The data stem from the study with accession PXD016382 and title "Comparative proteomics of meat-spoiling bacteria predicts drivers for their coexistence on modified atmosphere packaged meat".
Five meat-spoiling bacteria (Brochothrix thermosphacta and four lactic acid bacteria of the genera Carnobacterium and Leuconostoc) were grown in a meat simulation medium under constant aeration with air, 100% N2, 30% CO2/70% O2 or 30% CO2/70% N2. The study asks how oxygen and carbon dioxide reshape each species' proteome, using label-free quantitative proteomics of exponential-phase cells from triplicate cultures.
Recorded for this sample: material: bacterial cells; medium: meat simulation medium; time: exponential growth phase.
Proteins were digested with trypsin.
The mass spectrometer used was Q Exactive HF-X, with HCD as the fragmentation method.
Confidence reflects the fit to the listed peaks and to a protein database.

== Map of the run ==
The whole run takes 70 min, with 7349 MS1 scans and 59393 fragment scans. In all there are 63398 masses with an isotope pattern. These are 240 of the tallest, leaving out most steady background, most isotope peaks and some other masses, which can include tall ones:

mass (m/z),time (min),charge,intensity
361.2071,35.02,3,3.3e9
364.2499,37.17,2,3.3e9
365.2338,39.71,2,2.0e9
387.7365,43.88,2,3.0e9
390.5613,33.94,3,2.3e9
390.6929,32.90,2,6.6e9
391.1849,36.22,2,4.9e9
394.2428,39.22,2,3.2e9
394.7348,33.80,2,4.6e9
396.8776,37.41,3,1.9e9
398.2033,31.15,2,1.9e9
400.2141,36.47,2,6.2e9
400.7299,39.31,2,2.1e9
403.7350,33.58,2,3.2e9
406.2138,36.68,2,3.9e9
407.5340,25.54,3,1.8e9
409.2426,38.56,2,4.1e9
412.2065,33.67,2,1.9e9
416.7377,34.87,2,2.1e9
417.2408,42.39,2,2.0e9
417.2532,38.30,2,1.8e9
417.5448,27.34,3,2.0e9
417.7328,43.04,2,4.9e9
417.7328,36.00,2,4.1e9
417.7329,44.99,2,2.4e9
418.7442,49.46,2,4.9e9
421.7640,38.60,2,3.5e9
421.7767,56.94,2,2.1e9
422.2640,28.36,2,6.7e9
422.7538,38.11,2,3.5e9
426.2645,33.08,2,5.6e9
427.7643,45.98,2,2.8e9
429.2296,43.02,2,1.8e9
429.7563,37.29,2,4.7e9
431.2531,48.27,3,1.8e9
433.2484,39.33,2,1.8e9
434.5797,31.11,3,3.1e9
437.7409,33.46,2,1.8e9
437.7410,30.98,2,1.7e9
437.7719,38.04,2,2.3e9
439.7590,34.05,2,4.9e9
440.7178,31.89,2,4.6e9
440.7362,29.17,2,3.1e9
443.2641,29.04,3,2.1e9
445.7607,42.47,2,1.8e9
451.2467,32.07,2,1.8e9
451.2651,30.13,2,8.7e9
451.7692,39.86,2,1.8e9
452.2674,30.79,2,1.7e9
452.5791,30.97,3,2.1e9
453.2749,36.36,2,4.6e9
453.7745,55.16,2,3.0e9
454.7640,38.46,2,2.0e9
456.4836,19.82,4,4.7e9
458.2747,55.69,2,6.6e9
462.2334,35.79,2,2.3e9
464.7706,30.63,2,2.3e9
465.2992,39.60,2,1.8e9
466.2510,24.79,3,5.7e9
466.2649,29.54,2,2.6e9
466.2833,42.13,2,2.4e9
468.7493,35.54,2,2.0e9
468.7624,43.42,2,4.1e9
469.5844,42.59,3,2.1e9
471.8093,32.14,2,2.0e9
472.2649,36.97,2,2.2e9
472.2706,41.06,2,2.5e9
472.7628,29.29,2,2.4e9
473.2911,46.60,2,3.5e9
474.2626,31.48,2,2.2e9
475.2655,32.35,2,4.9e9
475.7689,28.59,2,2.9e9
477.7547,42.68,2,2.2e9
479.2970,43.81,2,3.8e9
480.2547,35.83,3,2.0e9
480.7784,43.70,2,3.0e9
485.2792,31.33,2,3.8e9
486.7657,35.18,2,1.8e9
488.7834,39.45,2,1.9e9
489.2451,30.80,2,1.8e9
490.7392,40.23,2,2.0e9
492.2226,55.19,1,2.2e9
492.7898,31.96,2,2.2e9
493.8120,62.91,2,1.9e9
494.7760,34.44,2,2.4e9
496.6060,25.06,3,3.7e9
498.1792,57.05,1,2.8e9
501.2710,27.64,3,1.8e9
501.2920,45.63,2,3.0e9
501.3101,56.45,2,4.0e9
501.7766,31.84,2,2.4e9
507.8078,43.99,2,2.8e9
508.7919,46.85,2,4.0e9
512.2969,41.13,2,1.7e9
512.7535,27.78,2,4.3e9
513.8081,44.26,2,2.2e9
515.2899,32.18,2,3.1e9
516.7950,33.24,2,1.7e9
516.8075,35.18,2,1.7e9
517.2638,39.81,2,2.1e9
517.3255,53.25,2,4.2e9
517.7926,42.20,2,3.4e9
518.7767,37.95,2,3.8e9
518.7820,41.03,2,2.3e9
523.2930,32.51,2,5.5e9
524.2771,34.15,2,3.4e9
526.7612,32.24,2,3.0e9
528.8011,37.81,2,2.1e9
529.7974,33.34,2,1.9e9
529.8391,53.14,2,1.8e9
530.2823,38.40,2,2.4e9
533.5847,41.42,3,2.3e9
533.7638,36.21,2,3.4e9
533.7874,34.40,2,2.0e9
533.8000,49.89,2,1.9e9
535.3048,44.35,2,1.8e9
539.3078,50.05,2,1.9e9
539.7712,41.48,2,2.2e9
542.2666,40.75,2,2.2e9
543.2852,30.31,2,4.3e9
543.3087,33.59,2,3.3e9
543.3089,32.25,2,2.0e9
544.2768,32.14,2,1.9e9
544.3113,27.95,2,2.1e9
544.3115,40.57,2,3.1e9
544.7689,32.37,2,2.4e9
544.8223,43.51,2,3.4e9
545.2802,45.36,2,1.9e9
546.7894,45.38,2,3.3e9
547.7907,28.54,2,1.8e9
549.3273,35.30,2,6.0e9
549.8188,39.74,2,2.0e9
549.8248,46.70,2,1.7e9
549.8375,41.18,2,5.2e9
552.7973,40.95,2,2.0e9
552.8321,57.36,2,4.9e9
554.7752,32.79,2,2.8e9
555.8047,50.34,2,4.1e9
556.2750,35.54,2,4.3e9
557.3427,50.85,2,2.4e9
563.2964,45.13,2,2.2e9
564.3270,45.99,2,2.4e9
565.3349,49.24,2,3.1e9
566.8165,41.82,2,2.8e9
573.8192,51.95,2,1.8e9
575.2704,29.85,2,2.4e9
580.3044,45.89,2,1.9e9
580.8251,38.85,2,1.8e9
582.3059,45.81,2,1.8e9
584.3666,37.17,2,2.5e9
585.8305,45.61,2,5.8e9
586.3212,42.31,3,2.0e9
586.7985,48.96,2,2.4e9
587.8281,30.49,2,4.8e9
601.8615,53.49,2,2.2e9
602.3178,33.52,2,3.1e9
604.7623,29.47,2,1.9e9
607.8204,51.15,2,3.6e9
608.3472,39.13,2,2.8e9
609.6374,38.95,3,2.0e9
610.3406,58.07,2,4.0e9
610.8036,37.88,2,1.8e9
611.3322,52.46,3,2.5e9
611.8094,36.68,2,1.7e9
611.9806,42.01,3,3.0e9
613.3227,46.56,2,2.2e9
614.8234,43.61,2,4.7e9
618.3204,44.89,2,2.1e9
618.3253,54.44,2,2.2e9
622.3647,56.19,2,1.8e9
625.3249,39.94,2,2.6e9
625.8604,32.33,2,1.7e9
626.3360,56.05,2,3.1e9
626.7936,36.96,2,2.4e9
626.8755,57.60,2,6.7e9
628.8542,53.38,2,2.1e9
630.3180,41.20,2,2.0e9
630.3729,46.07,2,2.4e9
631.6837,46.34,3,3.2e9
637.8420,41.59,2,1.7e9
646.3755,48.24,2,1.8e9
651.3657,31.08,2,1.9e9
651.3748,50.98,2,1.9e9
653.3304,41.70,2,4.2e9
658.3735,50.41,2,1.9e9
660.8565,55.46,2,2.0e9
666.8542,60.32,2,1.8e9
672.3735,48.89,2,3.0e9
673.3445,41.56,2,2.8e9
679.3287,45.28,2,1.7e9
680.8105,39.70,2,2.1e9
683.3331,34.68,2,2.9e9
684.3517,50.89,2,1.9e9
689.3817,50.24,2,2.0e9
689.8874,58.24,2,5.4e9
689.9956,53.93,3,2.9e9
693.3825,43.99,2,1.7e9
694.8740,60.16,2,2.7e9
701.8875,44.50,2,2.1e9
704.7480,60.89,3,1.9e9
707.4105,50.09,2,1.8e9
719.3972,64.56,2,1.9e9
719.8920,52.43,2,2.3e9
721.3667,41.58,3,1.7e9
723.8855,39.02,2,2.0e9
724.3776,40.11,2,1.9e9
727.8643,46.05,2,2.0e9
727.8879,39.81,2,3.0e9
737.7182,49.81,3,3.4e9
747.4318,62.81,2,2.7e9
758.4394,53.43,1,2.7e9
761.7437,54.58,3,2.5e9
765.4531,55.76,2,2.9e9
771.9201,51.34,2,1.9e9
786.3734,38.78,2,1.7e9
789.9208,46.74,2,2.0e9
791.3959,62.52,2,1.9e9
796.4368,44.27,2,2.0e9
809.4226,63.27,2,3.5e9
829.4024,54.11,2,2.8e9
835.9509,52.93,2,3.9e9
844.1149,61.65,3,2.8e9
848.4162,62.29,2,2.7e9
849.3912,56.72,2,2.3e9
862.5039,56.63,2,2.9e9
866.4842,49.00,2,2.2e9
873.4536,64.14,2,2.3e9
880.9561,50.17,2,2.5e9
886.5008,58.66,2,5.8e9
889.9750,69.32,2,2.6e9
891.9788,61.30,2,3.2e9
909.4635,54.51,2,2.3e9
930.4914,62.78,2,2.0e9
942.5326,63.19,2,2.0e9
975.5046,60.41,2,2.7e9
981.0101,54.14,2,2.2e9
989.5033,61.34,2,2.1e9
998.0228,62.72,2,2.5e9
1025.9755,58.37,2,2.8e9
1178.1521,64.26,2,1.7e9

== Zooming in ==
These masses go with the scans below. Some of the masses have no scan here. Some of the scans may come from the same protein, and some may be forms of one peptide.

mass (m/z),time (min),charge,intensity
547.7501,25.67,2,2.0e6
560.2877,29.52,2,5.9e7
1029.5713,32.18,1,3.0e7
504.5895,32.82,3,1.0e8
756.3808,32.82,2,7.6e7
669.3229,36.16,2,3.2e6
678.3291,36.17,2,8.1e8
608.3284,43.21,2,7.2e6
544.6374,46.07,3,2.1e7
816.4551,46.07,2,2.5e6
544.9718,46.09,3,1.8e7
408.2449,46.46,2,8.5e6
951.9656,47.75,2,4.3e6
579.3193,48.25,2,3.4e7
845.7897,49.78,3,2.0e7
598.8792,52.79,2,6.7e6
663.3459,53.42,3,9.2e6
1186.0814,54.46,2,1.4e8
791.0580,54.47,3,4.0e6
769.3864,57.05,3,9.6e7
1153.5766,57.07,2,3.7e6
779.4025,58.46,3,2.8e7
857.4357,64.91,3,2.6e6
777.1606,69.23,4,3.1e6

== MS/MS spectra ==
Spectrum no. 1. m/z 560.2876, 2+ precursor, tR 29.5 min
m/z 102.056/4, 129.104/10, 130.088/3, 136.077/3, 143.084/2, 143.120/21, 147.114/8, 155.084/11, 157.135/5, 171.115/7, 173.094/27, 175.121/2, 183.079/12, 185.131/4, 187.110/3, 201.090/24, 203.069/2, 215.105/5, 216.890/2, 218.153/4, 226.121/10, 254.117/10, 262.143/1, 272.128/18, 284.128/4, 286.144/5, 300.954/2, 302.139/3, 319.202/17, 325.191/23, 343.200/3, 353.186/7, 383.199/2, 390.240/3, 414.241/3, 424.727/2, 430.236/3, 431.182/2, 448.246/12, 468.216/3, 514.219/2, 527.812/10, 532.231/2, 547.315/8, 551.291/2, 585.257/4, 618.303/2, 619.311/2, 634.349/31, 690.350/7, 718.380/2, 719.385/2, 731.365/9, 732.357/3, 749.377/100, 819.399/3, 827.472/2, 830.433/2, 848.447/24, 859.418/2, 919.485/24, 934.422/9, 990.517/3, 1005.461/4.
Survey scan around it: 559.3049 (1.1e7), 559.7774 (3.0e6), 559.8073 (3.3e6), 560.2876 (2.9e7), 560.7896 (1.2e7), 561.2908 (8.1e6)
Rank 1: EAAVDSVETAK - 99%
Source protein: Copper homeostasis protein cutC homolog (C122C_0376, A0ABP2B5A2)
Matched peaks:
y1: 147.11
y2: 218.15
y3: 319.20
y4: 448.25
y5: 547.32
y6: 634.35
y7: 749.38
y8: 848.45
y8²⁺: 424.73
y9: 919.49
y10: 990.52
b2: 201.09
b3: 272.13
y1-H2O: 129.10
y1-NH3: 130.09
y4-H2O: 430.24
y7-H2O: 731.37
y7-NH3: 732.36
y8-H2O: 830.43
b2-H2O: 183.08
b3-H2O: 254.12
b4-H2O: 353.19
b5-H2O: 468.22
a1: 102.06
a2: 173.09
internal AA: 143.08
internal AV-CO: 143.12
internal AV: 171.12
internal SV: 187.11
internal DS: 203.07
internal VD: 215.11
internal VDS-H2O: 284.13
internal AVD: 286.14
internal VDS: 302.14
internal DSVE: 431.18

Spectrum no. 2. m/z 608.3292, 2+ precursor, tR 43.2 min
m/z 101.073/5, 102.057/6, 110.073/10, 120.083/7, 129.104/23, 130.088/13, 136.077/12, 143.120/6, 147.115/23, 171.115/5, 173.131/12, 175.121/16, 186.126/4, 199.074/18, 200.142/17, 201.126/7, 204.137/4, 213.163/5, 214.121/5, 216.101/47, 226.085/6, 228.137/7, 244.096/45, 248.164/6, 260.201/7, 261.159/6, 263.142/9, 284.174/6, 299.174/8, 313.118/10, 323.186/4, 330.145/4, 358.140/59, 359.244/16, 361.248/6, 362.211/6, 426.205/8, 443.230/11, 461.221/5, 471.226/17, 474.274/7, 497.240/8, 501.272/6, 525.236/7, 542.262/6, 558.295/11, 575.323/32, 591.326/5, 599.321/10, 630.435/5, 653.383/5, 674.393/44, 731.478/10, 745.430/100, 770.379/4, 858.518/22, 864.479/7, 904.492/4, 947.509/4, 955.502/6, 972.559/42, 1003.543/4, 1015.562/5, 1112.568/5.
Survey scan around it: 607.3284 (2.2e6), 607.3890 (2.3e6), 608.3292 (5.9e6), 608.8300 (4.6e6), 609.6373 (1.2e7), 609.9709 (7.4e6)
Rank 1: [+57.0215]-GENIAVTDALR - 60%; else GE[+57.0215]NIAVTDALR - 10%
The site of the modification is ambiguous.
Source protein: Ribosome hibernation promoting factor (raiA, A0AB35G175), if the peptide is right
Matched peaks for the first candidate:
y1: 175.12
y3: 359.24
y4: 474.27
y5: 575.32
y6: 674.39
y7: 745.43
y8: 858.52
y9: 972.56
b2: 244.10
b3: 358.14
b4: 471.23
b5: 542.26
y5-NH3: 558.30
b2-H2O: 226.09
b5-NH3: 525.24
a2: 216.10
a3: 330.15
a4: 443.23
precursor-H2O²⁺: 599.32
internal AV-CO: 143.12
internal AV: 171.12
internal VT-CO: 173.13
internal NI-CO: 200.14
internal VT: 201.13
internal NI: 228.14
internal NIA: 299.17
E immonium: 102.06

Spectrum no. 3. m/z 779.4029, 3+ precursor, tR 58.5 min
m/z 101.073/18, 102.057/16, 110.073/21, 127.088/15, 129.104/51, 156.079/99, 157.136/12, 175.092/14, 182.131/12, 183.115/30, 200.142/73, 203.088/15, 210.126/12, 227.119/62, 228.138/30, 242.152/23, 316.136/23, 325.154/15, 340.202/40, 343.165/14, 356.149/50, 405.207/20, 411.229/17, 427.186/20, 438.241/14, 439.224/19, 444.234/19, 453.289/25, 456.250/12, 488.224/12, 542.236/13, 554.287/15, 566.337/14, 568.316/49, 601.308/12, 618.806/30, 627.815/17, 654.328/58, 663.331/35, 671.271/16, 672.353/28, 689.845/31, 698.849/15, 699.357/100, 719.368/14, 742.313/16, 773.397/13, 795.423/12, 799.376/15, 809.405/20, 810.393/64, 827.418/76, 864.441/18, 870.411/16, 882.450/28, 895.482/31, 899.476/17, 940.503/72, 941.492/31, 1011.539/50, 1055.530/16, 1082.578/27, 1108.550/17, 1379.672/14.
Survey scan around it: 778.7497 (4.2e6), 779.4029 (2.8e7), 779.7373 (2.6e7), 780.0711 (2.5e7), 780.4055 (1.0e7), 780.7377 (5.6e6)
Rank 1: QVDLKPMSPEEAALQMDLLAH - 99%
Source protein: Ribosome hibernation promoting factor (raiA, A0AB35G175)
Matched peaks:
y1: 156.08
y2: 227.12
y3: 340.20
y4: 453.29
y5: 568.32
y6: 699.36
y7: 827.42
y8: 940.50
y9: 1011.54
y10: 1082.58
y13²⁺: 719.37
b2: 228.14
b3: 343.17
b4: 456.25
b8: 899.48
b11²⁺: 627.82
b12²⁺: 663.33
b13²⁺: 698.85
y7-H2O: 809.41
y7-NH3: 810.39
y7-H2O²⁺: 405.21
b2-H2O: 210.13
b3-H2O: 325.15
b4-H2O: 438.24
b4-NH3: 439.22
b5-H2O: 566.34
b7-NH3: 795.42
b8-NH3: 882.45
b10-NH3: 1108.55
b10-H2O²⁺: 554.29
b11-H2O²⁺: 618.81
b12-H2O²⁺: 654.33
b13-NH3: 1379.67
b13-H2O²⁺: 689.85
a1: 101.07
a2: 200.14
precursor-H2O³⁺: 773.40
internal LQ: 242.15
internal PMS: 316.14
internal PEE: 356.15
internal PEEA: 427.19
internal KPMS: 444.23
internal LQMD: 488.22
internal PMSPE: 542.24
E immonium: 102.06
H immonium: 110.07

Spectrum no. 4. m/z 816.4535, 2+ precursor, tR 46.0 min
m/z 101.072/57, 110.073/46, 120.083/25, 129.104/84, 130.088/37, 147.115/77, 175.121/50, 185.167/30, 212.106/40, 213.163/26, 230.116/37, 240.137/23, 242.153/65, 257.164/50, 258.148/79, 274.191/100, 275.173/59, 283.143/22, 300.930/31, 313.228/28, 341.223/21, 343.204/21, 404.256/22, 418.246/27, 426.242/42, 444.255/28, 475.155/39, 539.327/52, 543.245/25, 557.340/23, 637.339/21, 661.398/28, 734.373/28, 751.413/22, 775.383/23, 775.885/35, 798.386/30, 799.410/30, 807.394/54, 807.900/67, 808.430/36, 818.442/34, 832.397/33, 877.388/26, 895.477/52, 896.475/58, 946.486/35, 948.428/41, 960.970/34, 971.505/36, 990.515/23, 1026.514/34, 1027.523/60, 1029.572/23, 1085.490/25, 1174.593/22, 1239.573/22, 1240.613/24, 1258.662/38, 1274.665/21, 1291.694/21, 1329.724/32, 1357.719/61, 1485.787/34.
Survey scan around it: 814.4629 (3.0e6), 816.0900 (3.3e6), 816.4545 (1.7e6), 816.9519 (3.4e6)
Rank 1: AGLVFDRPDLSSVQK - 99%
Source protein: Phenazine biosynthesis protein PhzF like (C122C_0666, A0A9Q3SZL6)
Matched peaks:
y1: 147.12
y2: 275.17
y6: 661.40
y9: 1029.57
y11: 1291.69
b3: 242.15
b4: 341.22
b9: 971.51
b12: 1258.66
b13: 1357.72
b14: 1485.79
y1-H2O: 129.10
y1-NH3: 130.09
y2-H2O: 257.16
y2-NH3: 258.15
y4-NH3: 444.26
y11-NH3: 1274.67
y11-H2O²⁺: 637.34
a2: 101.07
a4: 313.23
a13: 1329.72
F immonium: 120.08

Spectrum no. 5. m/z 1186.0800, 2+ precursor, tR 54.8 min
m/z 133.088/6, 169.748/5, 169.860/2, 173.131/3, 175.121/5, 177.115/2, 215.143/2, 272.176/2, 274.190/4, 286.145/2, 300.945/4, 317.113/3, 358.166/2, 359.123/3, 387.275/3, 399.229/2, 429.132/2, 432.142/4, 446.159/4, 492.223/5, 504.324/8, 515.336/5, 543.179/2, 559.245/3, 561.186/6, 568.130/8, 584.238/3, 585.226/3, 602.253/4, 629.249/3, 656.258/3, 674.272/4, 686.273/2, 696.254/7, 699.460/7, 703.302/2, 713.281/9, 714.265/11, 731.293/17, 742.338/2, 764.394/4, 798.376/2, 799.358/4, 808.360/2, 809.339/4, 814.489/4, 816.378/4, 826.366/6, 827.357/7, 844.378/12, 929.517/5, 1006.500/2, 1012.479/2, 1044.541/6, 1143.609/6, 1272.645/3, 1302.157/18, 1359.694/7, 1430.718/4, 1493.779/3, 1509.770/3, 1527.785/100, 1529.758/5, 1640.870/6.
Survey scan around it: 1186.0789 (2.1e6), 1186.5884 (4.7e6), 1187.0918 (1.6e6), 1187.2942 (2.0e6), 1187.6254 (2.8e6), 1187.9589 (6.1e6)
Rank 1: GIDSNDEIPASEVDDDALQIVR - 99%
Source protein: Ribosome hibernation promoting factor (raiA, A0AB35G175)
Matched peaks:
y1: 175.12
y2: 274.19
y3: 387.28
y4: 515.34
y6: 699.46
y7: 814.49
y8: 929.52
y9: 1044.54
y10: 1143.61
y11: 1272.65
y12: 1359.69
y13: 1430.72
y14: 1527.79
y14²⁺: 764.39
y15: 1640.87
b3: 286.15
b6: 602.25
b7: 731.29
b8: 844.38
b10: 1012.48
y14-H2O: 1509.77
b6-H2O: 584.24
b6-NH3: 585.23
b7-H2O: 713.28
b7-NH3: 714.27
b8-H2O: 826.37
b8-NH3: 827.36
a7: 703.30
a8: 816.38
internal DSN: 317.11
internal DEI: 358.17
internal NDE: 359.12
internal DSND: 432.14
internal SNDE: 446.16

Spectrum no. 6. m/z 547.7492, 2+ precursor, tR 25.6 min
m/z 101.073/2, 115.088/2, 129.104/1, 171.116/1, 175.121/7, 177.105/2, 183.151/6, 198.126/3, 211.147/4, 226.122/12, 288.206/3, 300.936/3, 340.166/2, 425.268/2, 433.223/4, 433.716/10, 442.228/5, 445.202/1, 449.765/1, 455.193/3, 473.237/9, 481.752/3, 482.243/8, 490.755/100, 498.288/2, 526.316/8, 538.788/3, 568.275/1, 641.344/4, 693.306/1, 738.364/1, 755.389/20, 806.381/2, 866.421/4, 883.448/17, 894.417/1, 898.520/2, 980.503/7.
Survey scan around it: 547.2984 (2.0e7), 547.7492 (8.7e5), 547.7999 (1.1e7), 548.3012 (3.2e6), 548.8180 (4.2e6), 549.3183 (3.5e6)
Rank 1: unassigned

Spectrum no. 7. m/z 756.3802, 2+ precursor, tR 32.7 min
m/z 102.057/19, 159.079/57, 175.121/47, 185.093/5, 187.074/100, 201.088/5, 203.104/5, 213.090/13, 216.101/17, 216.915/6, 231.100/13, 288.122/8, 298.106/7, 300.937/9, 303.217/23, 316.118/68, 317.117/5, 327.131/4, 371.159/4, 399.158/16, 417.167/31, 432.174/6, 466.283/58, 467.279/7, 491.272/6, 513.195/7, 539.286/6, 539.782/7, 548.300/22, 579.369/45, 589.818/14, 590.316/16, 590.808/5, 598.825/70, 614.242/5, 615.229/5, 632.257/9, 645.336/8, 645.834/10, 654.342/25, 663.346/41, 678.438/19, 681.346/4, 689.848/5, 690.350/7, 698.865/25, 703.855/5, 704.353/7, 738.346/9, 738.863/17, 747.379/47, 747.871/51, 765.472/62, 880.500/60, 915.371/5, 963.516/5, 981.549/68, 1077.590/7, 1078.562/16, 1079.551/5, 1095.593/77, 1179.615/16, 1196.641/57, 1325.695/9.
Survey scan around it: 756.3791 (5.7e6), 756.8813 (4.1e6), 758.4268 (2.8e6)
Rank 1: DAETNTDSVIYKR - 99%
Source protein: Ribosome hibernation promoting factor (raiA, A0AB35G175)
Matched peaks:
y1: 175.12
y2: 303.22
y3: 466.28
y4: 579.37
y5: 678.44
y6: 765.47
y7: 880.50
y8: 981.55
y9: 1095.59
y9²⁺: 548.30
y10: 1196.64
y10²⁺: 598.83
y11: 1325.70
y11²⁺: 663.35
y12²⁺: 698.87
b2: 187.07
b3: 316.12
b4: 417.17
b6: 632.26
y9-H2O: 1077.59
y9-NH3: 1078.56
y9-NH3²⁺: 539.78
y10-NH3: 1179.62
y10-H2O²⁺: 589.82
y10-NH3²⁺: 590.32
y11-H2O²⁺: 654.34
y12-NH3²⁺: 690.35
b3-H2O: 298.11
b4-H2O: 399.16
b6-NH3: 615.23
a2: 159.08
a3: 288.12
precursor-H2O²⁺: 747.38
precursor-NH3²⁺: 747.87
internal AE: 201.09
internal ET-CO: 203.10
internal ET-H2O: 213.09
internal TN: 216.10
internal ET: 231.10
E immonium: 102.06

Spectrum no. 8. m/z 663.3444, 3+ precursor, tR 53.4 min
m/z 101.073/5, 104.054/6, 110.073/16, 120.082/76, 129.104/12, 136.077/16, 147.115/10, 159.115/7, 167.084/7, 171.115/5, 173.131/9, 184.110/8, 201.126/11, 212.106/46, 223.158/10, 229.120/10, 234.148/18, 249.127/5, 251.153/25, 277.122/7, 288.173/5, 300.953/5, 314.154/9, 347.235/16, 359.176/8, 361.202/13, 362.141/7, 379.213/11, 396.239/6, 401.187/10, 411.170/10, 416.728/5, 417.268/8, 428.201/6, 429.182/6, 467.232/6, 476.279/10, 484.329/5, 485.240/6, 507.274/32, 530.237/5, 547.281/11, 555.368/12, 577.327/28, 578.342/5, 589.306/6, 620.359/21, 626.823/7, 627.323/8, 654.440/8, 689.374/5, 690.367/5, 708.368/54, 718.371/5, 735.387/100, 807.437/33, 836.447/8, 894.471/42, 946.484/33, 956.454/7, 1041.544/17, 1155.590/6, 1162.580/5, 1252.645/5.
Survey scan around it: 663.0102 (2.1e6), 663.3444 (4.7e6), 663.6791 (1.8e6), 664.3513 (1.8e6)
Rank 1: HLQQLDPNFSVMTELSK isolated at M+1 - 99%
Source protein: Phenazine biosynthesis protein PhzF like (C122C_0666, A0A9Q3SZL6)
Matched peaks:
y1: 147.12
y2: 234.15
y3: 347.24
y4: 476.28
y5: 577.33
y6: 708.37
y7: 807.44
y8: 894.47
y9: 1041.54
y10: 1155.59
y11: 1252.65
y11²⁺: 626.82
b2: 251.15
b3: 379.21
b4: 507.27
b5: 620.36
b6: 735.39
b7²⁺: 416.73
b8: 946.48
b9²⁺: 547.28
y1-H2O: 129.10
b3-H2O: 361.20
b10-H2O: 1162.58
a2: 223.16
internal LS-CO: 173.13
internal PN-CO: 184.11
internal LS: 201.13
internal PN: 212.11
internal LD: 229.12
internal PNF: 359.18
internal MTE: 362.14
internal QQLD: 485.24
Q immonium: 101.07
M immonium: 104.05
H immonium: 110.07
F immonium: 120.08
y11²⁺+i: 627.32

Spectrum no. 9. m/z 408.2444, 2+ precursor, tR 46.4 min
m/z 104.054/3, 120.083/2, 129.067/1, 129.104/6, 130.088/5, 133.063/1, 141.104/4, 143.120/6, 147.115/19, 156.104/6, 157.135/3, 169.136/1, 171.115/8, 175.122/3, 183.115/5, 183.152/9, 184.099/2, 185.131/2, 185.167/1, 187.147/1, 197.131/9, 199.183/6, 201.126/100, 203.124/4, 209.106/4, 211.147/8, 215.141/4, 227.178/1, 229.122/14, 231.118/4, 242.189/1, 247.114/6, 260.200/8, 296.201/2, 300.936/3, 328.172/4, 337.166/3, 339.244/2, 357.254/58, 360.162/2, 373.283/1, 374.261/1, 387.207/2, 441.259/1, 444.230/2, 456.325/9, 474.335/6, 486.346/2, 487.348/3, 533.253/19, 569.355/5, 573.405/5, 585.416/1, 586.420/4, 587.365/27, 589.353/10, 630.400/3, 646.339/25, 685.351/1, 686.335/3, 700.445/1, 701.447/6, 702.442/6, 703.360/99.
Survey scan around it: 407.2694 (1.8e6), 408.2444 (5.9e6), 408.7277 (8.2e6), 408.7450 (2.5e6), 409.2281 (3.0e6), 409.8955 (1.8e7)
Rank 1: DIMVPIK - 99%
Source protein: Phenazine biosynthesis protein PhzF like (C122C_0666, A0A9Q3SZL6)
Matched peaks:
y1: 147.12
y2: 260.20
y3: 357.25
y4: 456.33
y5: 587.37
y6: 700.45
b2: 229.12
b3: 360.16
y1-H2O: 129.10
y1-NH3: 130.09
y2-H2O: 242.19
y3-H2O: 339.24
a2: 201.13
internal VP-CO: 169.14
internal PI-CO: 183.15
internal VP: 197.13
internal MV-CO: 203.12
internal PI: 211.15
internal MV: 231.12
internal MVP: 328.17
internal IMVP: 441.26
M immonium: 104.05

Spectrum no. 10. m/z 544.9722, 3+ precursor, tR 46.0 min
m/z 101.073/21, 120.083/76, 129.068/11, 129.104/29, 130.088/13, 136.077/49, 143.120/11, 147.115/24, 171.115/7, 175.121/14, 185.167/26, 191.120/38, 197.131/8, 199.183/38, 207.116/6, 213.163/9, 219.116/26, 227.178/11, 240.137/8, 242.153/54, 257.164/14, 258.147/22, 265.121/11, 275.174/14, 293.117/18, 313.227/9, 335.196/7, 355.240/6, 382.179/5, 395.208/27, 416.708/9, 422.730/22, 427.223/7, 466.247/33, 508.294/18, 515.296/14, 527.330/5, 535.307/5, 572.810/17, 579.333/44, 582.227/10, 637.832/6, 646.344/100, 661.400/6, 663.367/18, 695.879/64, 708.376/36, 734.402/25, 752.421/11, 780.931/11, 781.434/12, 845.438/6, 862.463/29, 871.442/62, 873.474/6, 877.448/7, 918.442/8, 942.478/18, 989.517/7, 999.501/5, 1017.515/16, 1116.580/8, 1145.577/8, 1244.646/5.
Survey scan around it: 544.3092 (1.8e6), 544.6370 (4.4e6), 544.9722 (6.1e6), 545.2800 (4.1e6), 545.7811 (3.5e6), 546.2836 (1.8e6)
Rank 1: AGLVFDRPDLSSVQK isolated at M+1 - 99%
Source protein: Phenazine biosynthesis protein PhzF like (C122C_0666, A0A9Q3SZL6)
Matched peaks:
y1: 147.12
y2: 275.17
y6: 661.40
y8: 873.47
y9²⁺: 515.30
y10²⁺: 572.81
y11²⁺: 646.34
y12²⁺: 695.88
y13²⁺: 752.42
y14²⁺: 780.93
b2: 129.07
b3: 242.15
y1-H2O: 129.10
y1-NH3: 130.09
y2-H2O: 257.16
y2-NH3: 258.15
y11-NH3²⁺: 637.83
a2: 101.07
F immonium: 120.08
y14²⁺+i: 781.43

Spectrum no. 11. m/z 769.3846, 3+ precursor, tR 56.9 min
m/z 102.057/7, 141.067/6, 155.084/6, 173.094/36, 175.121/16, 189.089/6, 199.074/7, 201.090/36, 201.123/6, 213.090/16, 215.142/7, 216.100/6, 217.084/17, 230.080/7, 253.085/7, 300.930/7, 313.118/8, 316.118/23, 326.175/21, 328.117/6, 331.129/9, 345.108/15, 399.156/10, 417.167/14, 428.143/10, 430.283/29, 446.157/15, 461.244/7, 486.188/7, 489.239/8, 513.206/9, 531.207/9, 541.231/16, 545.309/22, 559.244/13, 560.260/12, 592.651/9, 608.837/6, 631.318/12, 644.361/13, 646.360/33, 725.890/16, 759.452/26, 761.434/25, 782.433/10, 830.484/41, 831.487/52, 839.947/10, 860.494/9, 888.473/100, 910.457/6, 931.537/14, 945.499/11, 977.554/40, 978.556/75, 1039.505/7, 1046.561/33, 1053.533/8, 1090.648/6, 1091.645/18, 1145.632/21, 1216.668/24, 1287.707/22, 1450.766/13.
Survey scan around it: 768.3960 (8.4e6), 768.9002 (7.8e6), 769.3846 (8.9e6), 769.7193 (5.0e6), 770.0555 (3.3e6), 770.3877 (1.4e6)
Rank 1: AEDTNPDLYAAVDAVSEKLER - 99%
Source protein: Ribosome hibernation promoting factor (raiA, A0AB35G175)
Matched peaks:
y1: 175.12
y7: 860.49
y8: 931.54
y9: 1046.56
y10: 1145.63
y11: 1216.67
y11²⁺: 608.84
y12: 1287.71
y12²⁺: 644.36
y13: 1450.77
y13²⁺: 725.89
y14²⁺: 782.43
y15²⁺: 839.95
y16²⁺: 888.47
y17²⁺: 945.50
y19²⁺: 1053.53
b2: 201.09
b3: 316.12
b4: 417.17
b5: 531.21
b4-H2O: 399.16
b5-H2O: 513.21
a2: 173.09
internal DT-CO: 189.09
internal DT-H2O: 199.07
internal PD: 213.09
internal TN: 216.10
internal DT: 217.08
internal DTN-H2O: 313.12
internal PDL: 326.18
internal DTN: 331.13
internal PDLY: 489.24
internal PDLYAA: 631.32
E immonium: 102.06

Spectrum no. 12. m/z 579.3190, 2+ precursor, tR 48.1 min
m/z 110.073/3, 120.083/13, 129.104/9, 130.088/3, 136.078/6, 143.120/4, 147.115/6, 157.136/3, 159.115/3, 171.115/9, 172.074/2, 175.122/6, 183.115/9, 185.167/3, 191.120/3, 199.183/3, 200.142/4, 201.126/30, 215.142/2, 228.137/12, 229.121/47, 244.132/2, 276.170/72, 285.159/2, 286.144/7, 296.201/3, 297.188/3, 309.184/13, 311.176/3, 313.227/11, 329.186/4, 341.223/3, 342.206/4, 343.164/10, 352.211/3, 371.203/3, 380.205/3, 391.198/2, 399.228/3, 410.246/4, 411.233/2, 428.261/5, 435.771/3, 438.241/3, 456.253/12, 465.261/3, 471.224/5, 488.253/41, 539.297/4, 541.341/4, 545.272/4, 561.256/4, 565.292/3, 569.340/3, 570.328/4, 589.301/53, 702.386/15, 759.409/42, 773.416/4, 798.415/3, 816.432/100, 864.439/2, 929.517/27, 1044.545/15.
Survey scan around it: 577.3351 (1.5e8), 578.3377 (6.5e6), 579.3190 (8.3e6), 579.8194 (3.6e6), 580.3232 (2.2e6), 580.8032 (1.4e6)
Rank 1: LDLGGLTPDTR - 99%
Source protein: Copper homeostasis protein cutC homolog (C122C_0376, A0ABP2B5A2)
Matched peaks:
y1: 175.12
y2: 276.17
y3: 391.20
y4: 488.25
y5: 589.30
y6: 702.39
y7: 759.41
y7²⁺: 380.21
y8: 816.43
y9: 929.52
y9²⁺: 465.26
y10: 1044.55
b2: 229.12
b3: 342.21
b4: 399.23
b5: 456.25
b6: 569.34
y4-NH3: 471.22
y7-H2O²⁺: 371.20
y8-H2O: 798.42
b5-H2O: 438.24
a2: 201.13
a6: 541.34
internal LG-CO: 143.12
internal LG: 171.12
internal LT: 215.14
internal LGG: 228.14
internal DLG: 286.14
internal GGLT: 329.19
internal LGGL: 341.22
internal DLGG: 343.16

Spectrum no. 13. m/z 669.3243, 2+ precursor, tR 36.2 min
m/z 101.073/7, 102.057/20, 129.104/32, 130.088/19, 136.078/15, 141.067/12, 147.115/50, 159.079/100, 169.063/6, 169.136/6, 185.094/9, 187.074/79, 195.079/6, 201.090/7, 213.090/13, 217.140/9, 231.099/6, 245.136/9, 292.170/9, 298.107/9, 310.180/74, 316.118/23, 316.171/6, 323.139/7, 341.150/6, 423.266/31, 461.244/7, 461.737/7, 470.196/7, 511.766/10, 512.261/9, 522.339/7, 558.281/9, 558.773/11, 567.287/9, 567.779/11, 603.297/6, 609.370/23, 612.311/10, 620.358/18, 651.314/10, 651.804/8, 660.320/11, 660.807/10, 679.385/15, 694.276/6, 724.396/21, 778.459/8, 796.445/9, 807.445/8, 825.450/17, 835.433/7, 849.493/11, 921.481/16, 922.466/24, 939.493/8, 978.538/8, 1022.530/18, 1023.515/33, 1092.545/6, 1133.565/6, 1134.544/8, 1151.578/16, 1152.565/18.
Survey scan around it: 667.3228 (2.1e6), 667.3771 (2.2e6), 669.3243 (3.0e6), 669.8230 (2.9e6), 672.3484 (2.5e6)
Compared with scan 7, the neutral mass is about 174.11 Da lighter. The peaks in common include that scan's b2 and b3. Shifted by that mass, divided by the ion's charge: scan 7's y10 to 1022.53 (y9 here), y10²⁺ to 511.77 (y9²⁺ here), y11 to 1151.58 (y10 here).
Rank 1: DAET[-18.0106]NTDSVIYK - 85%
Source protein: Ribosome hibernation promoting factor (raiA, A0AB35G175)
Matched peaks:
y1: 147.12
y2: 310.18
y3: 423.27
y4: 522.34
y5: 609.37
y6: 724.40
y7: 825.45
y8: 939.49
y9: 1022.53
y9²⁺: 511.77
y10: 1151.58
b2: 187.07
b3: 316.12
y1-H2O: 129.10
y1-NH3: 130.09
y2-H2O: 292.17
y7-H2O: 807.45
y8-H2O: 921.48
y8-NH3: 922.47
y8-H2O²⁺: 461.24
y8-NH3²⁺: 461.74
y10-H2O: 1133.57
y10-NH3: 1134.54
y10-H2O²⁺: 567.29
y10-NH3²⁺: 567.78
y11-NH3²⁺: 603.30
b2-H2O: 169.06
b3-H2O: 298.11
a2: 159.08
precursor-H2O²⁺: 660.32
precursor-NH3²⁺: 660.81
internal ET[-18.0106]-CO: 185.09
internal ET[-18.0106]-H2O: 195.08
internal AE: 201.09
internal ET[-18.0106]: 213.09
E immonium: 102.06
Y immonium: 136.08

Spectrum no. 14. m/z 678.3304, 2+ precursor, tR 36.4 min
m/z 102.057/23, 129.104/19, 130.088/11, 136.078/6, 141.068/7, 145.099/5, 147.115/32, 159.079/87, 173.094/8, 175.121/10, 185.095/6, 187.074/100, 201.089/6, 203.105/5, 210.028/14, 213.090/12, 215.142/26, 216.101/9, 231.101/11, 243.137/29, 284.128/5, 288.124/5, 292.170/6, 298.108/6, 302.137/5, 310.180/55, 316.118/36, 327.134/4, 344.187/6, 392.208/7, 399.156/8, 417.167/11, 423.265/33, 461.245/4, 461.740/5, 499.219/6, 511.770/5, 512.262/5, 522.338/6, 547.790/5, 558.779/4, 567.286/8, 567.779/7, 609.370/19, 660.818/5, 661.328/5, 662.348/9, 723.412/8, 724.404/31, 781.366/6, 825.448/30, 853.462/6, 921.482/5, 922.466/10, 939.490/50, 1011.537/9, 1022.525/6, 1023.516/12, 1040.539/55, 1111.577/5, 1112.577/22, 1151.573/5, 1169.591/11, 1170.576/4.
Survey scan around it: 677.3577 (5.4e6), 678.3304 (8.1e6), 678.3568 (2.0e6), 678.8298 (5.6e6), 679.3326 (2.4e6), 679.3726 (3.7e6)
Relative to scan 13, this peptide measures about 18.01 Da heavier. The peaks in common include scan 13's y1, y2, y3, y4, y5, y6, y7 and y8. Shifted by that mass: scan 13's y9 to 1040.54, y10 to 1169.59.
Rank 1: DAETNTDSVIYK - 99%
Source protein: Ribosome hibernation promoting factor (raiA, A0AB35G175)
Matched peaks:
y1: 147.12
y2: 310.18
y3: 423.27
y4: 522.34
y5: 609.37
y6: 724.40
y7: 825.45
y8: 939.49
y9: 1040.54
y10: 1169.59
b2: 187.07
b3: 316.12
b4: 417.17
y1-H2O: 129.10
y1-NH3: 130.09
y2-H2O: 292.17
y8-H2O: 921.48
y8-NH3: 922.47
y8-H2O²⁺: 461.25
y8-NH3²⁺: 461.74
y9-H2O: 1022.53
y9-NH3: 1023.52
y9-H2O²⁺: 511.77
y9-NH3²⁺: 512.26
y10-H2O: 1151.57
b3-H2O: 298.11
b4-H2O: 399.16
a2: 159.08
a3: 288.12
internal AE-CO: 173.09
internal AE: 201.09
internal ET-CO: 203.11
internal ET-H2O: 213.09
internal TN: 216.10
internal ET: 231.10
internal AET-H2O: 284.13
internal AET: 302.14
E immonium: 102.06
Y immonium: 136.08

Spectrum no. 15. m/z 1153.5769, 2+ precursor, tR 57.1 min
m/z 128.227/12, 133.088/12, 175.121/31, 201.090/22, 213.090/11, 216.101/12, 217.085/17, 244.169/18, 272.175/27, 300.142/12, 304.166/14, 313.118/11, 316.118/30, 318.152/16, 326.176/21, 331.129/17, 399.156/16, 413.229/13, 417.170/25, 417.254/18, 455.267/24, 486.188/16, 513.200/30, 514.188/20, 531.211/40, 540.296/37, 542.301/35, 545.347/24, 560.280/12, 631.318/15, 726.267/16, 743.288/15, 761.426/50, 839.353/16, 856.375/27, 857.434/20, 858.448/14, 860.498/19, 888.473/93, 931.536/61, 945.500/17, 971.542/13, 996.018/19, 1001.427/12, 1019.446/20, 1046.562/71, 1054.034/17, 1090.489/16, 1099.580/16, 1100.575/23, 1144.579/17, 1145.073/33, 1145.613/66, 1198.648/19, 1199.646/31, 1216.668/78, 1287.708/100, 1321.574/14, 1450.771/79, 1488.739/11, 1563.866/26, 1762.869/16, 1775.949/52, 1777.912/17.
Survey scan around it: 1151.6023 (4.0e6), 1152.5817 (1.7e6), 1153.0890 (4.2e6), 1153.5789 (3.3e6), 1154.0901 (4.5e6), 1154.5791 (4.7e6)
Same neutral mass as scan 11, in a different charge state and at about the same time. The peaks in common include scan 11's y7, y8, y9, y11, y12, y13, y16²⁺ and y17²⁺.
Rank 1: AEDTNPDLYAAVDAVSEKLER - 99%
Source protein: Ribosome hibernation promoting factor (raiA, A0AB35G175)
Matched peaks:
y1: 175.12
y2: 304.17
y3: 417.25
y4: 545.35
y6: 761.43
y7: 860.50
y8: 931.54
y9: 1046.56
y11: 1216.67
y12: 1287.71
y13: 1450.77
y14: 1563.87
y16: 1775.95
y16²⁺: 888.47
y17²⁺: 945.50
y18²⁺: 996.02
b2: 201.09
b3: 316.12
b4: 417.17
b5: 531.21
b7: 743.29
b8: 856.38
b9: 1019.45
b10: 1090.49
y11-H2O: 1198.65
y11-NH3: 1199.65
b4-H2O: 399.16
b5-H2O: 513.20
b5-NH3: 514.19
b7-NH3: 726.27
b8-NH3: 839.35
b9-H2O: 1001.43
precursor-H2O²⁺: 1144.58
precursor-NH3²⁺: 1145.07
internal PD: 213.09
internal TN: 216.10
internal DT: 217.09
internal DTN-H2O: 313.12
internal PDL: 326.18
internal DTN: 331.13
internal PDLYA: 560.28
internal PDLYAA: 631.32
Further peaks fit a co-eluting peptide: VMSLLSDM[+15.9949]NVVELSEVSPNPK, charge 2, m/z 1152.59; its peaks: y2 244.17, b3 318.15, y4 455.27, y5 542.30, y10 1099.58

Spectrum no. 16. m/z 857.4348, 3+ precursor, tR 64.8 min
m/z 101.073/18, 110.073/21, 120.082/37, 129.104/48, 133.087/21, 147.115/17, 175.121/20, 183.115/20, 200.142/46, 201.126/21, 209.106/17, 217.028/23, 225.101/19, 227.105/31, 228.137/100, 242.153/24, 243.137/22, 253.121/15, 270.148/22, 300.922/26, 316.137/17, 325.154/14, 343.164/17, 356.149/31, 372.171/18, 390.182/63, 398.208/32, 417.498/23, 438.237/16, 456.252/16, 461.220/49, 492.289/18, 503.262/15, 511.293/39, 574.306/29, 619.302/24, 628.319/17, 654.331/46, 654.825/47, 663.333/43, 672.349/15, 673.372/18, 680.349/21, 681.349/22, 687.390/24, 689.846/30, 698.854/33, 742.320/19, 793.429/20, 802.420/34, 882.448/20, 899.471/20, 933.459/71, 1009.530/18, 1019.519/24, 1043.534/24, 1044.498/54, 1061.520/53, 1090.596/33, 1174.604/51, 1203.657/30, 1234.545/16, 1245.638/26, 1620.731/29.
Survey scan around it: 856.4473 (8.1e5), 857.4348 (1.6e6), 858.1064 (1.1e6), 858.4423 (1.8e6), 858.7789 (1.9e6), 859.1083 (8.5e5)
Compared with scan 3, this peptide measures about 234.10 Da heavier. The peaks in common include scan 3's b2, b3, b4, b8, b12²⁺ and b13²⁺. Shifted by that mass: that scan's y1 to 390.18 (y3 here), y2 to 461.22 (y4 here), y3 to 574.31 (y5 here), y4 to 687.39 (y6 here), y5 to 802.42 (y7 here).
Rank 1: QVDLKPMSPEEAALQMDLLAHSF - 99%
Source protein: Ribosome hibernation promoting factor (raiA, A0AB35G175)
Matched peaks:
y2: 253.12
y3: 390.18
y4: 461.22
y5: 574.31
y6: 687.39
y7: 802.42
y8: 933.46
y9: 1061.52
y10: 1174.60
y11: 1245.64
b2: 228.14
b3: 343.16
b4: 456.25
b8: 899.47
b12²⁺: 663.33
b13²⁺: 698.85
y3-H2O: 372.17
y9-NH3: 1044.50
b3-H2O: 325.15
b4-H2O: 438.24
b7-NH3²⁺: 398.21
b8-NH3: 882.45
b11-NH3²⁺: 619.30
b12-H2O²⁺: 654.33
b12-NH3²⁺: 654.83
b13-H2O²⁺: 689.85
a1: 101.07
a2: 200.14
internal AH: 209.11
internal HS: 225.10
internal PE: 227.11
internal LQ: 242.15
internal PMS: 316.14
internal PEE: 356.15
H immonium: 110.07
F immonium: 120.08

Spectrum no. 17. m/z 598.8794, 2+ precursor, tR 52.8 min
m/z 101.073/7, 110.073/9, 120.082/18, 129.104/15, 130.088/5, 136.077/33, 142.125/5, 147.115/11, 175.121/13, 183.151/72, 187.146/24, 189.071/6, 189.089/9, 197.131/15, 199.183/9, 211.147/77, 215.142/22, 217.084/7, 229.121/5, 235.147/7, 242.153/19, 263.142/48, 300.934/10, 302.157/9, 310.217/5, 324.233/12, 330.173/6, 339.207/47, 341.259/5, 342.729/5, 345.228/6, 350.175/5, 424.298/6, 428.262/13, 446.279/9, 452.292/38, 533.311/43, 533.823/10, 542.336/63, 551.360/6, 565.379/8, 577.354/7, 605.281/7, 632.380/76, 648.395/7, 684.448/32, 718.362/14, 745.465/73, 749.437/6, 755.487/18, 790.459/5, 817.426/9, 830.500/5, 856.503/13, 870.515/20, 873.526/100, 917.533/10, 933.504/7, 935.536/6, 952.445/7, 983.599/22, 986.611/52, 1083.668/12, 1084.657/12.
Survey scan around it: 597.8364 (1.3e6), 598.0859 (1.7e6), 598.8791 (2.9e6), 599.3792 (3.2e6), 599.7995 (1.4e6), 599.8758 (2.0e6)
Rank 1: LPIQIVSTGLR - 99%
Source protein: Phenazine biosynthesis protein PhzF like (C122C_0666, A0A9Q3SZL6)
Matched peaks:
y1: 175.12
y3: 345.23
y4: 446.28
y5: 533.31
y6: 632.38
y7: 745.47
y8: 873.53
y9: 986.61
y10: 1083.67
y10²⁺: 542.34
b2: 211.15
b3: 324.23
b4: 452.29
b5: 565.38
y4-H2O: 428.26
y8-NH3: 856.50
y10-NH3²⁺: 533.82
a2: 183.15
a4: 424.30
internal ST: 189.09
internal IQ: 242.15
internal PIQ: 339.21
internal PIQIV: 551.36
Q immonium: 101.07
Further peaks fit a co-eluting peptide: ITLDAPVVLTR, charge 2, m/z 599.37; its peaks: b2 215.14, y6 684.45, y7 755.49, y8 870.52, y9 983.60

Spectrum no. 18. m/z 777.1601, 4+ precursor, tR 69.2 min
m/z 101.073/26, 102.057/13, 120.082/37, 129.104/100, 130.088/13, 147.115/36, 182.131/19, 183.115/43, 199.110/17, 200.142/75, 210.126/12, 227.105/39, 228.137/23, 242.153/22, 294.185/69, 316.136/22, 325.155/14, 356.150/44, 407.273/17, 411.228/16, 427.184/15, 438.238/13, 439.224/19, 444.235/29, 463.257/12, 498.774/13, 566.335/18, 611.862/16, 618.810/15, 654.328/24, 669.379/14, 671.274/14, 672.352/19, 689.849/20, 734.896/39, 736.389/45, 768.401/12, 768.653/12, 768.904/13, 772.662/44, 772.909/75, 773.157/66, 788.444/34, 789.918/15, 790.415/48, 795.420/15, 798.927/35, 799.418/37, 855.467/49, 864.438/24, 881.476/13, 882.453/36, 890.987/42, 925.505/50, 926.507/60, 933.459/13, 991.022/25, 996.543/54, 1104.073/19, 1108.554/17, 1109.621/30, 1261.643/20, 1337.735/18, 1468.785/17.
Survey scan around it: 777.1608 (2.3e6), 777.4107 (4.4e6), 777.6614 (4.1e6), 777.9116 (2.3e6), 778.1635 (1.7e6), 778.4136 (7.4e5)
Relative to scan 16, the neutral mass is about 535.33 Da heavier. Shared peaks include that scan's b2. Shifted by that mass: that scan's y2 to 788.44 (y6 here), y3 to 925.51 (y7 here), y4 to 996.54 (y8 here), y5 to 1109.62 (y9 here), y7 to 1337.74 (y11 here).
Rank 1: QVDLKPMSPEEAALQMDLLAHSFFIFK - 99%
Source protein: Ribosome hibernation promoting factor (raiA, A0AB35G175)
Matched peaks:
y1: 147.12
y2: 294.19
y3: 407.27
y6: 788.44
y7: 925.51
y7²⁺: 463.26
y8: 996.54
y8²⁺: 498.77
y9: 1109.62
y10²⁺: 611.86
y11: 1337.74
y11²⁺: 669.38
y12: 1468.79
y12²⁺: 734.90
y13²⁺: 798.93
y14²⁺: 855.47
y15²⁺: 890.99
y16²⁺: 926.51
y17²⁺: 991.02
y19²⁺: 1104.07
y19³⁺: 736.39
y22²⁺: 1261.64
b2: 228.14
y1-H2O: 129.10
y1-NH3: 130.09
y13-H2O²⁺: 789.92
y13-NH3²⁺: 790.42
b2-H2O: 210.13
b3-H2O: 325.16
b4-H2O: 438.24
b4-NH3: 439.22
b5-H2O: 566.34
b7-NH3: 795.42
b8-H2O: 881.48
b8-NH3: 882.45
b10-NH3: 1108.55
b11-H2O²⁺: 618.81
b12-H2O²⁺: 654.33
b13-H2O²⁺: 689.85
b17-H2O²⁺: 933.46
a1: 101.07
a2: 200.14
precursor-H2O⁴⁺: 772.66
precursor-NH3⁴⁺: 772.91
internal PE-CO: 199.11
internal PE: 227.11
internal LQ: 242.15
internal PMS: 316.14
internal PEE: 356.15
internal PEEA: 427.18
internal KPMS: 444.24
E immonium: 102.06
F immonium: 120.08
precursor-NH3⁴⁺+i: 773.16

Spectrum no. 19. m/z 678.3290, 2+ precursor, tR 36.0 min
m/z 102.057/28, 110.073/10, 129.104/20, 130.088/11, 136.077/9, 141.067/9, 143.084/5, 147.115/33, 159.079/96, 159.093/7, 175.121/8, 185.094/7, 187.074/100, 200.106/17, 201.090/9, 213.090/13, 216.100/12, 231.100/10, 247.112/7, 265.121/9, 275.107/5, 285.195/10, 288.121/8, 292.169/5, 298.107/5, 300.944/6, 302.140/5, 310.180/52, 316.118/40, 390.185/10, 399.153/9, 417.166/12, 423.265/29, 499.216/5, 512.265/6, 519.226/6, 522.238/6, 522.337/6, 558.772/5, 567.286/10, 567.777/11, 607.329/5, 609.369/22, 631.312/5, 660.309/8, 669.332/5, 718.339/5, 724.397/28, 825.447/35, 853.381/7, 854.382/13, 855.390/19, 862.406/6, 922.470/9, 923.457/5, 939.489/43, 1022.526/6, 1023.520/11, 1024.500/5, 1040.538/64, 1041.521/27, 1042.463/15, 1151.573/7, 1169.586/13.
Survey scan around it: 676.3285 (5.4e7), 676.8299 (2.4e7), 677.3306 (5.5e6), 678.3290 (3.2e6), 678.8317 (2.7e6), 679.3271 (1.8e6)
Same precursor as scan 14 and at about the same time. The peaks in common include scan 14's y3, y4, y5, y6, y7, y8, y9 and y10.
Rank 1: DAETNTDSVIYK - 99%
Source protein: Ribosome hibernation promoting factor (raiA, A0AB35G175)
Matched peaks:
y1: 147.12
y2: 310.18
y3: 423.27
y4: 522.34
y5: 609.37
y6: 724.40
y7: 825.45
y8: 939.49
y9: 1040.54
y10: 1169.59
b2: 187.07
b3: 316.12
b4: 417.17
y1-H2O: 129.10
y1-NH3: 130.09
y2-H2O: 292.17
y8-NH3: 922.47
y9-H2O: 1022.53
y9-NH3: 1023.52
y9-NH3²⁺: 512.27
y10-H2O: 1151.57
b3-H2O: 298.11
b4-H2O: 399.15
a2: 159.08
a3: 288.12
internal AE: 201.09
internal ET-H2O: 213.09
internal TN: 216.10
internal ET: 231.10
internal AET: 302.14
E immonium: 102.06
Y immonium: 136.08

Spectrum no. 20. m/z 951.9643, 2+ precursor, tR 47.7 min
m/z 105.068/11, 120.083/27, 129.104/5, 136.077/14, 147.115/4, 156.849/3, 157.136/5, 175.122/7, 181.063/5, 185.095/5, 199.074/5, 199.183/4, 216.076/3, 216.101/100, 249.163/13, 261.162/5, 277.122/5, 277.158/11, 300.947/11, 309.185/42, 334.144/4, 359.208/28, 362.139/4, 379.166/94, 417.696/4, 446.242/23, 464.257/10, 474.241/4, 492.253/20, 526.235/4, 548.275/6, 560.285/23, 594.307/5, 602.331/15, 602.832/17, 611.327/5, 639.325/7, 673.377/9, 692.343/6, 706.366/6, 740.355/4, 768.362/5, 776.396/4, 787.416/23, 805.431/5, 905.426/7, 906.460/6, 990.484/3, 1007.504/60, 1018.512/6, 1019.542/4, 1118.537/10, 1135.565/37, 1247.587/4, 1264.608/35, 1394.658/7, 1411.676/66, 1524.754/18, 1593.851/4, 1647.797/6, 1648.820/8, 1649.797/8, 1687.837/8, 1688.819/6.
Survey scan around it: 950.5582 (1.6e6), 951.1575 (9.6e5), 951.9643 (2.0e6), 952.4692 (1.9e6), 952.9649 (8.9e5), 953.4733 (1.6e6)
Rank 1: SQYIFEQGYNLNSPSR - 99%
Source protein: Phenazine biosynthesis protein PhzF like (C122C_0666, A0A9Q3SZL6)
Matched peaks:
y1: 175.12
y3: 359.21
y4: 446.24
y5: 560.29
y6: 673.38
y7: 787.42
y9: 1007.50
y10: 1135.57
y11: 1264.61
y12: 1411.68
y13: 1524.75
y14: 1687.84
b2: 216.10
b3: 379.17
b4: 492.25
b5: 639.33
b6: 768.36
y9-NH3: 990.48
y10-NH3: 1118.54
y11-NH3: 1247.59
y12-NH3: 1394.66
b2-NH3: 199.07
b3-NH3: 362.14
b4-H2O: 474.24
a4: 464.26
a5: 611.33
internal SP: 185.10
internal YI-CO: 249.16
internal IF: 261.16
internal FE: 277.12
internal YI: 277.16
F immonium: 120.08
Y immonium: 136.08

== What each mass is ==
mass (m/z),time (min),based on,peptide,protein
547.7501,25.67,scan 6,not assigned,-
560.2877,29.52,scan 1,EAAVDSVETAK,Copper homeostasis protein cutC homolog (A0ABP2B5A2)
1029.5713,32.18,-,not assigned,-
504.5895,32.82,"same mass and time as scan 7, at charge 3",DAETNTDSVIYKR,raiA
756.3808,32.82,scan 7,DAETNTDSVIYKR,raiA
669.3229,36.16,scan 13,DAET[-18.0106]NTDSVIYK,raiA
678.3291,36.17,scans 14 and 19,DAETNTDSVIYK,raiA
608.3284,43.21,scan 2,[+57.0215]-GENIAVTDALR (uncertain),"raiA, if the peptide is right"
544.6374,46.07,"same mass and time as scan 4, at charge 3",AGLVFDRPDLSSVQK,Phenazine biosynthesis protein PhzF like (A0A9Q3SZL6)
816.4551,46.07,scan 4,AGLVFDRPDLSSVQK,Phenazine biosynthesis protein PhzF like (A0A9Q3SZL6)
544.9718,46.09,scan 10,AGLVFDRPDLSSVQK isolated at M+1,Phenazine biosynthesis protein PhzF like (A0A9Q3SZL6)
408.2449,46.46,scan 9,DIMVPIK,Phenazine biosynthesis protein PhzF like (A0A9Q3SZL6)
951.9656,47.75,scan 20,SQYIFEQGYNLNSPSR,Phenazine biosynthesis protein PhzF like (A0A9Q3SZL6)
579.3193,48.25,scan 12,LDLGGLTPDTR,Copper homeostasis protein cutC homolog (A0ABP2B5A2)
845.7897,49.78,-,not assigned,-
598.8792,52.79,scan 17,LPIQIVSTGLR,Phenazine biosynthesis protein PhzF like (A0A9Q3SZL6)
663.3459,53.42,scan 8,HLQQLDPNFSVMTELSK isolated at M+1,Phenazine biosynthesis protein PhzF like (A0A9Q3SZL6)
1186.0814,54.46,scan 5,GIDSNDEIPASEVDDDALQIVR,raiA
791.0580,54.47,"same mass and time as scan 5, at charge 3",GIDSNDEIPASEVDDDALQIVR,raiA
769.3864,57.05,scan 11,AEDTNPDLYAAVDAVSEKLER,raiA
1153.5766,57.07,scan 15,AEDTNPDLYAAVDAVSEKLER,raiA
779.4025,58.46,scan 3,QVDLKPMSPEEAALQMDLLAH,raiA
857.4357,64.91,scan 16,QVDLKPMSPEEAALQMDLLAHSF,raiA
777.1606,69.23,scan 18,QVDLKPMSPEEAALQMDLLAHSFFIFK,raiA

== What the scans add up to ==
- Scans 1 and 12: 2 peptides of Copper homeostasis protein cutC homolog (C122C_0376, A0ABP2B5A2). These scans cover residues 7-17 and 33-43 of its 211 residues.
- Scans 3, 5, 7, 11, 13, 14, 15, 16, 18 and 19: 7 peptides of Ribosome hibernation promoting factor (raiA, A0AB35G175). These scans cover residues 66-86, 106-127 and 130-169 of its 182 residues. Scan 2 may belong here too.
- Scans 4, 8, 9, 10, 17 and 20: 5 peptides of Phenazine biosynthesis protein PhzF like (C122C_0666, A0A9Q3SZL6). These scans cover residues 20-34, 143-160, 164-180 and 237-252 of its 283 residues.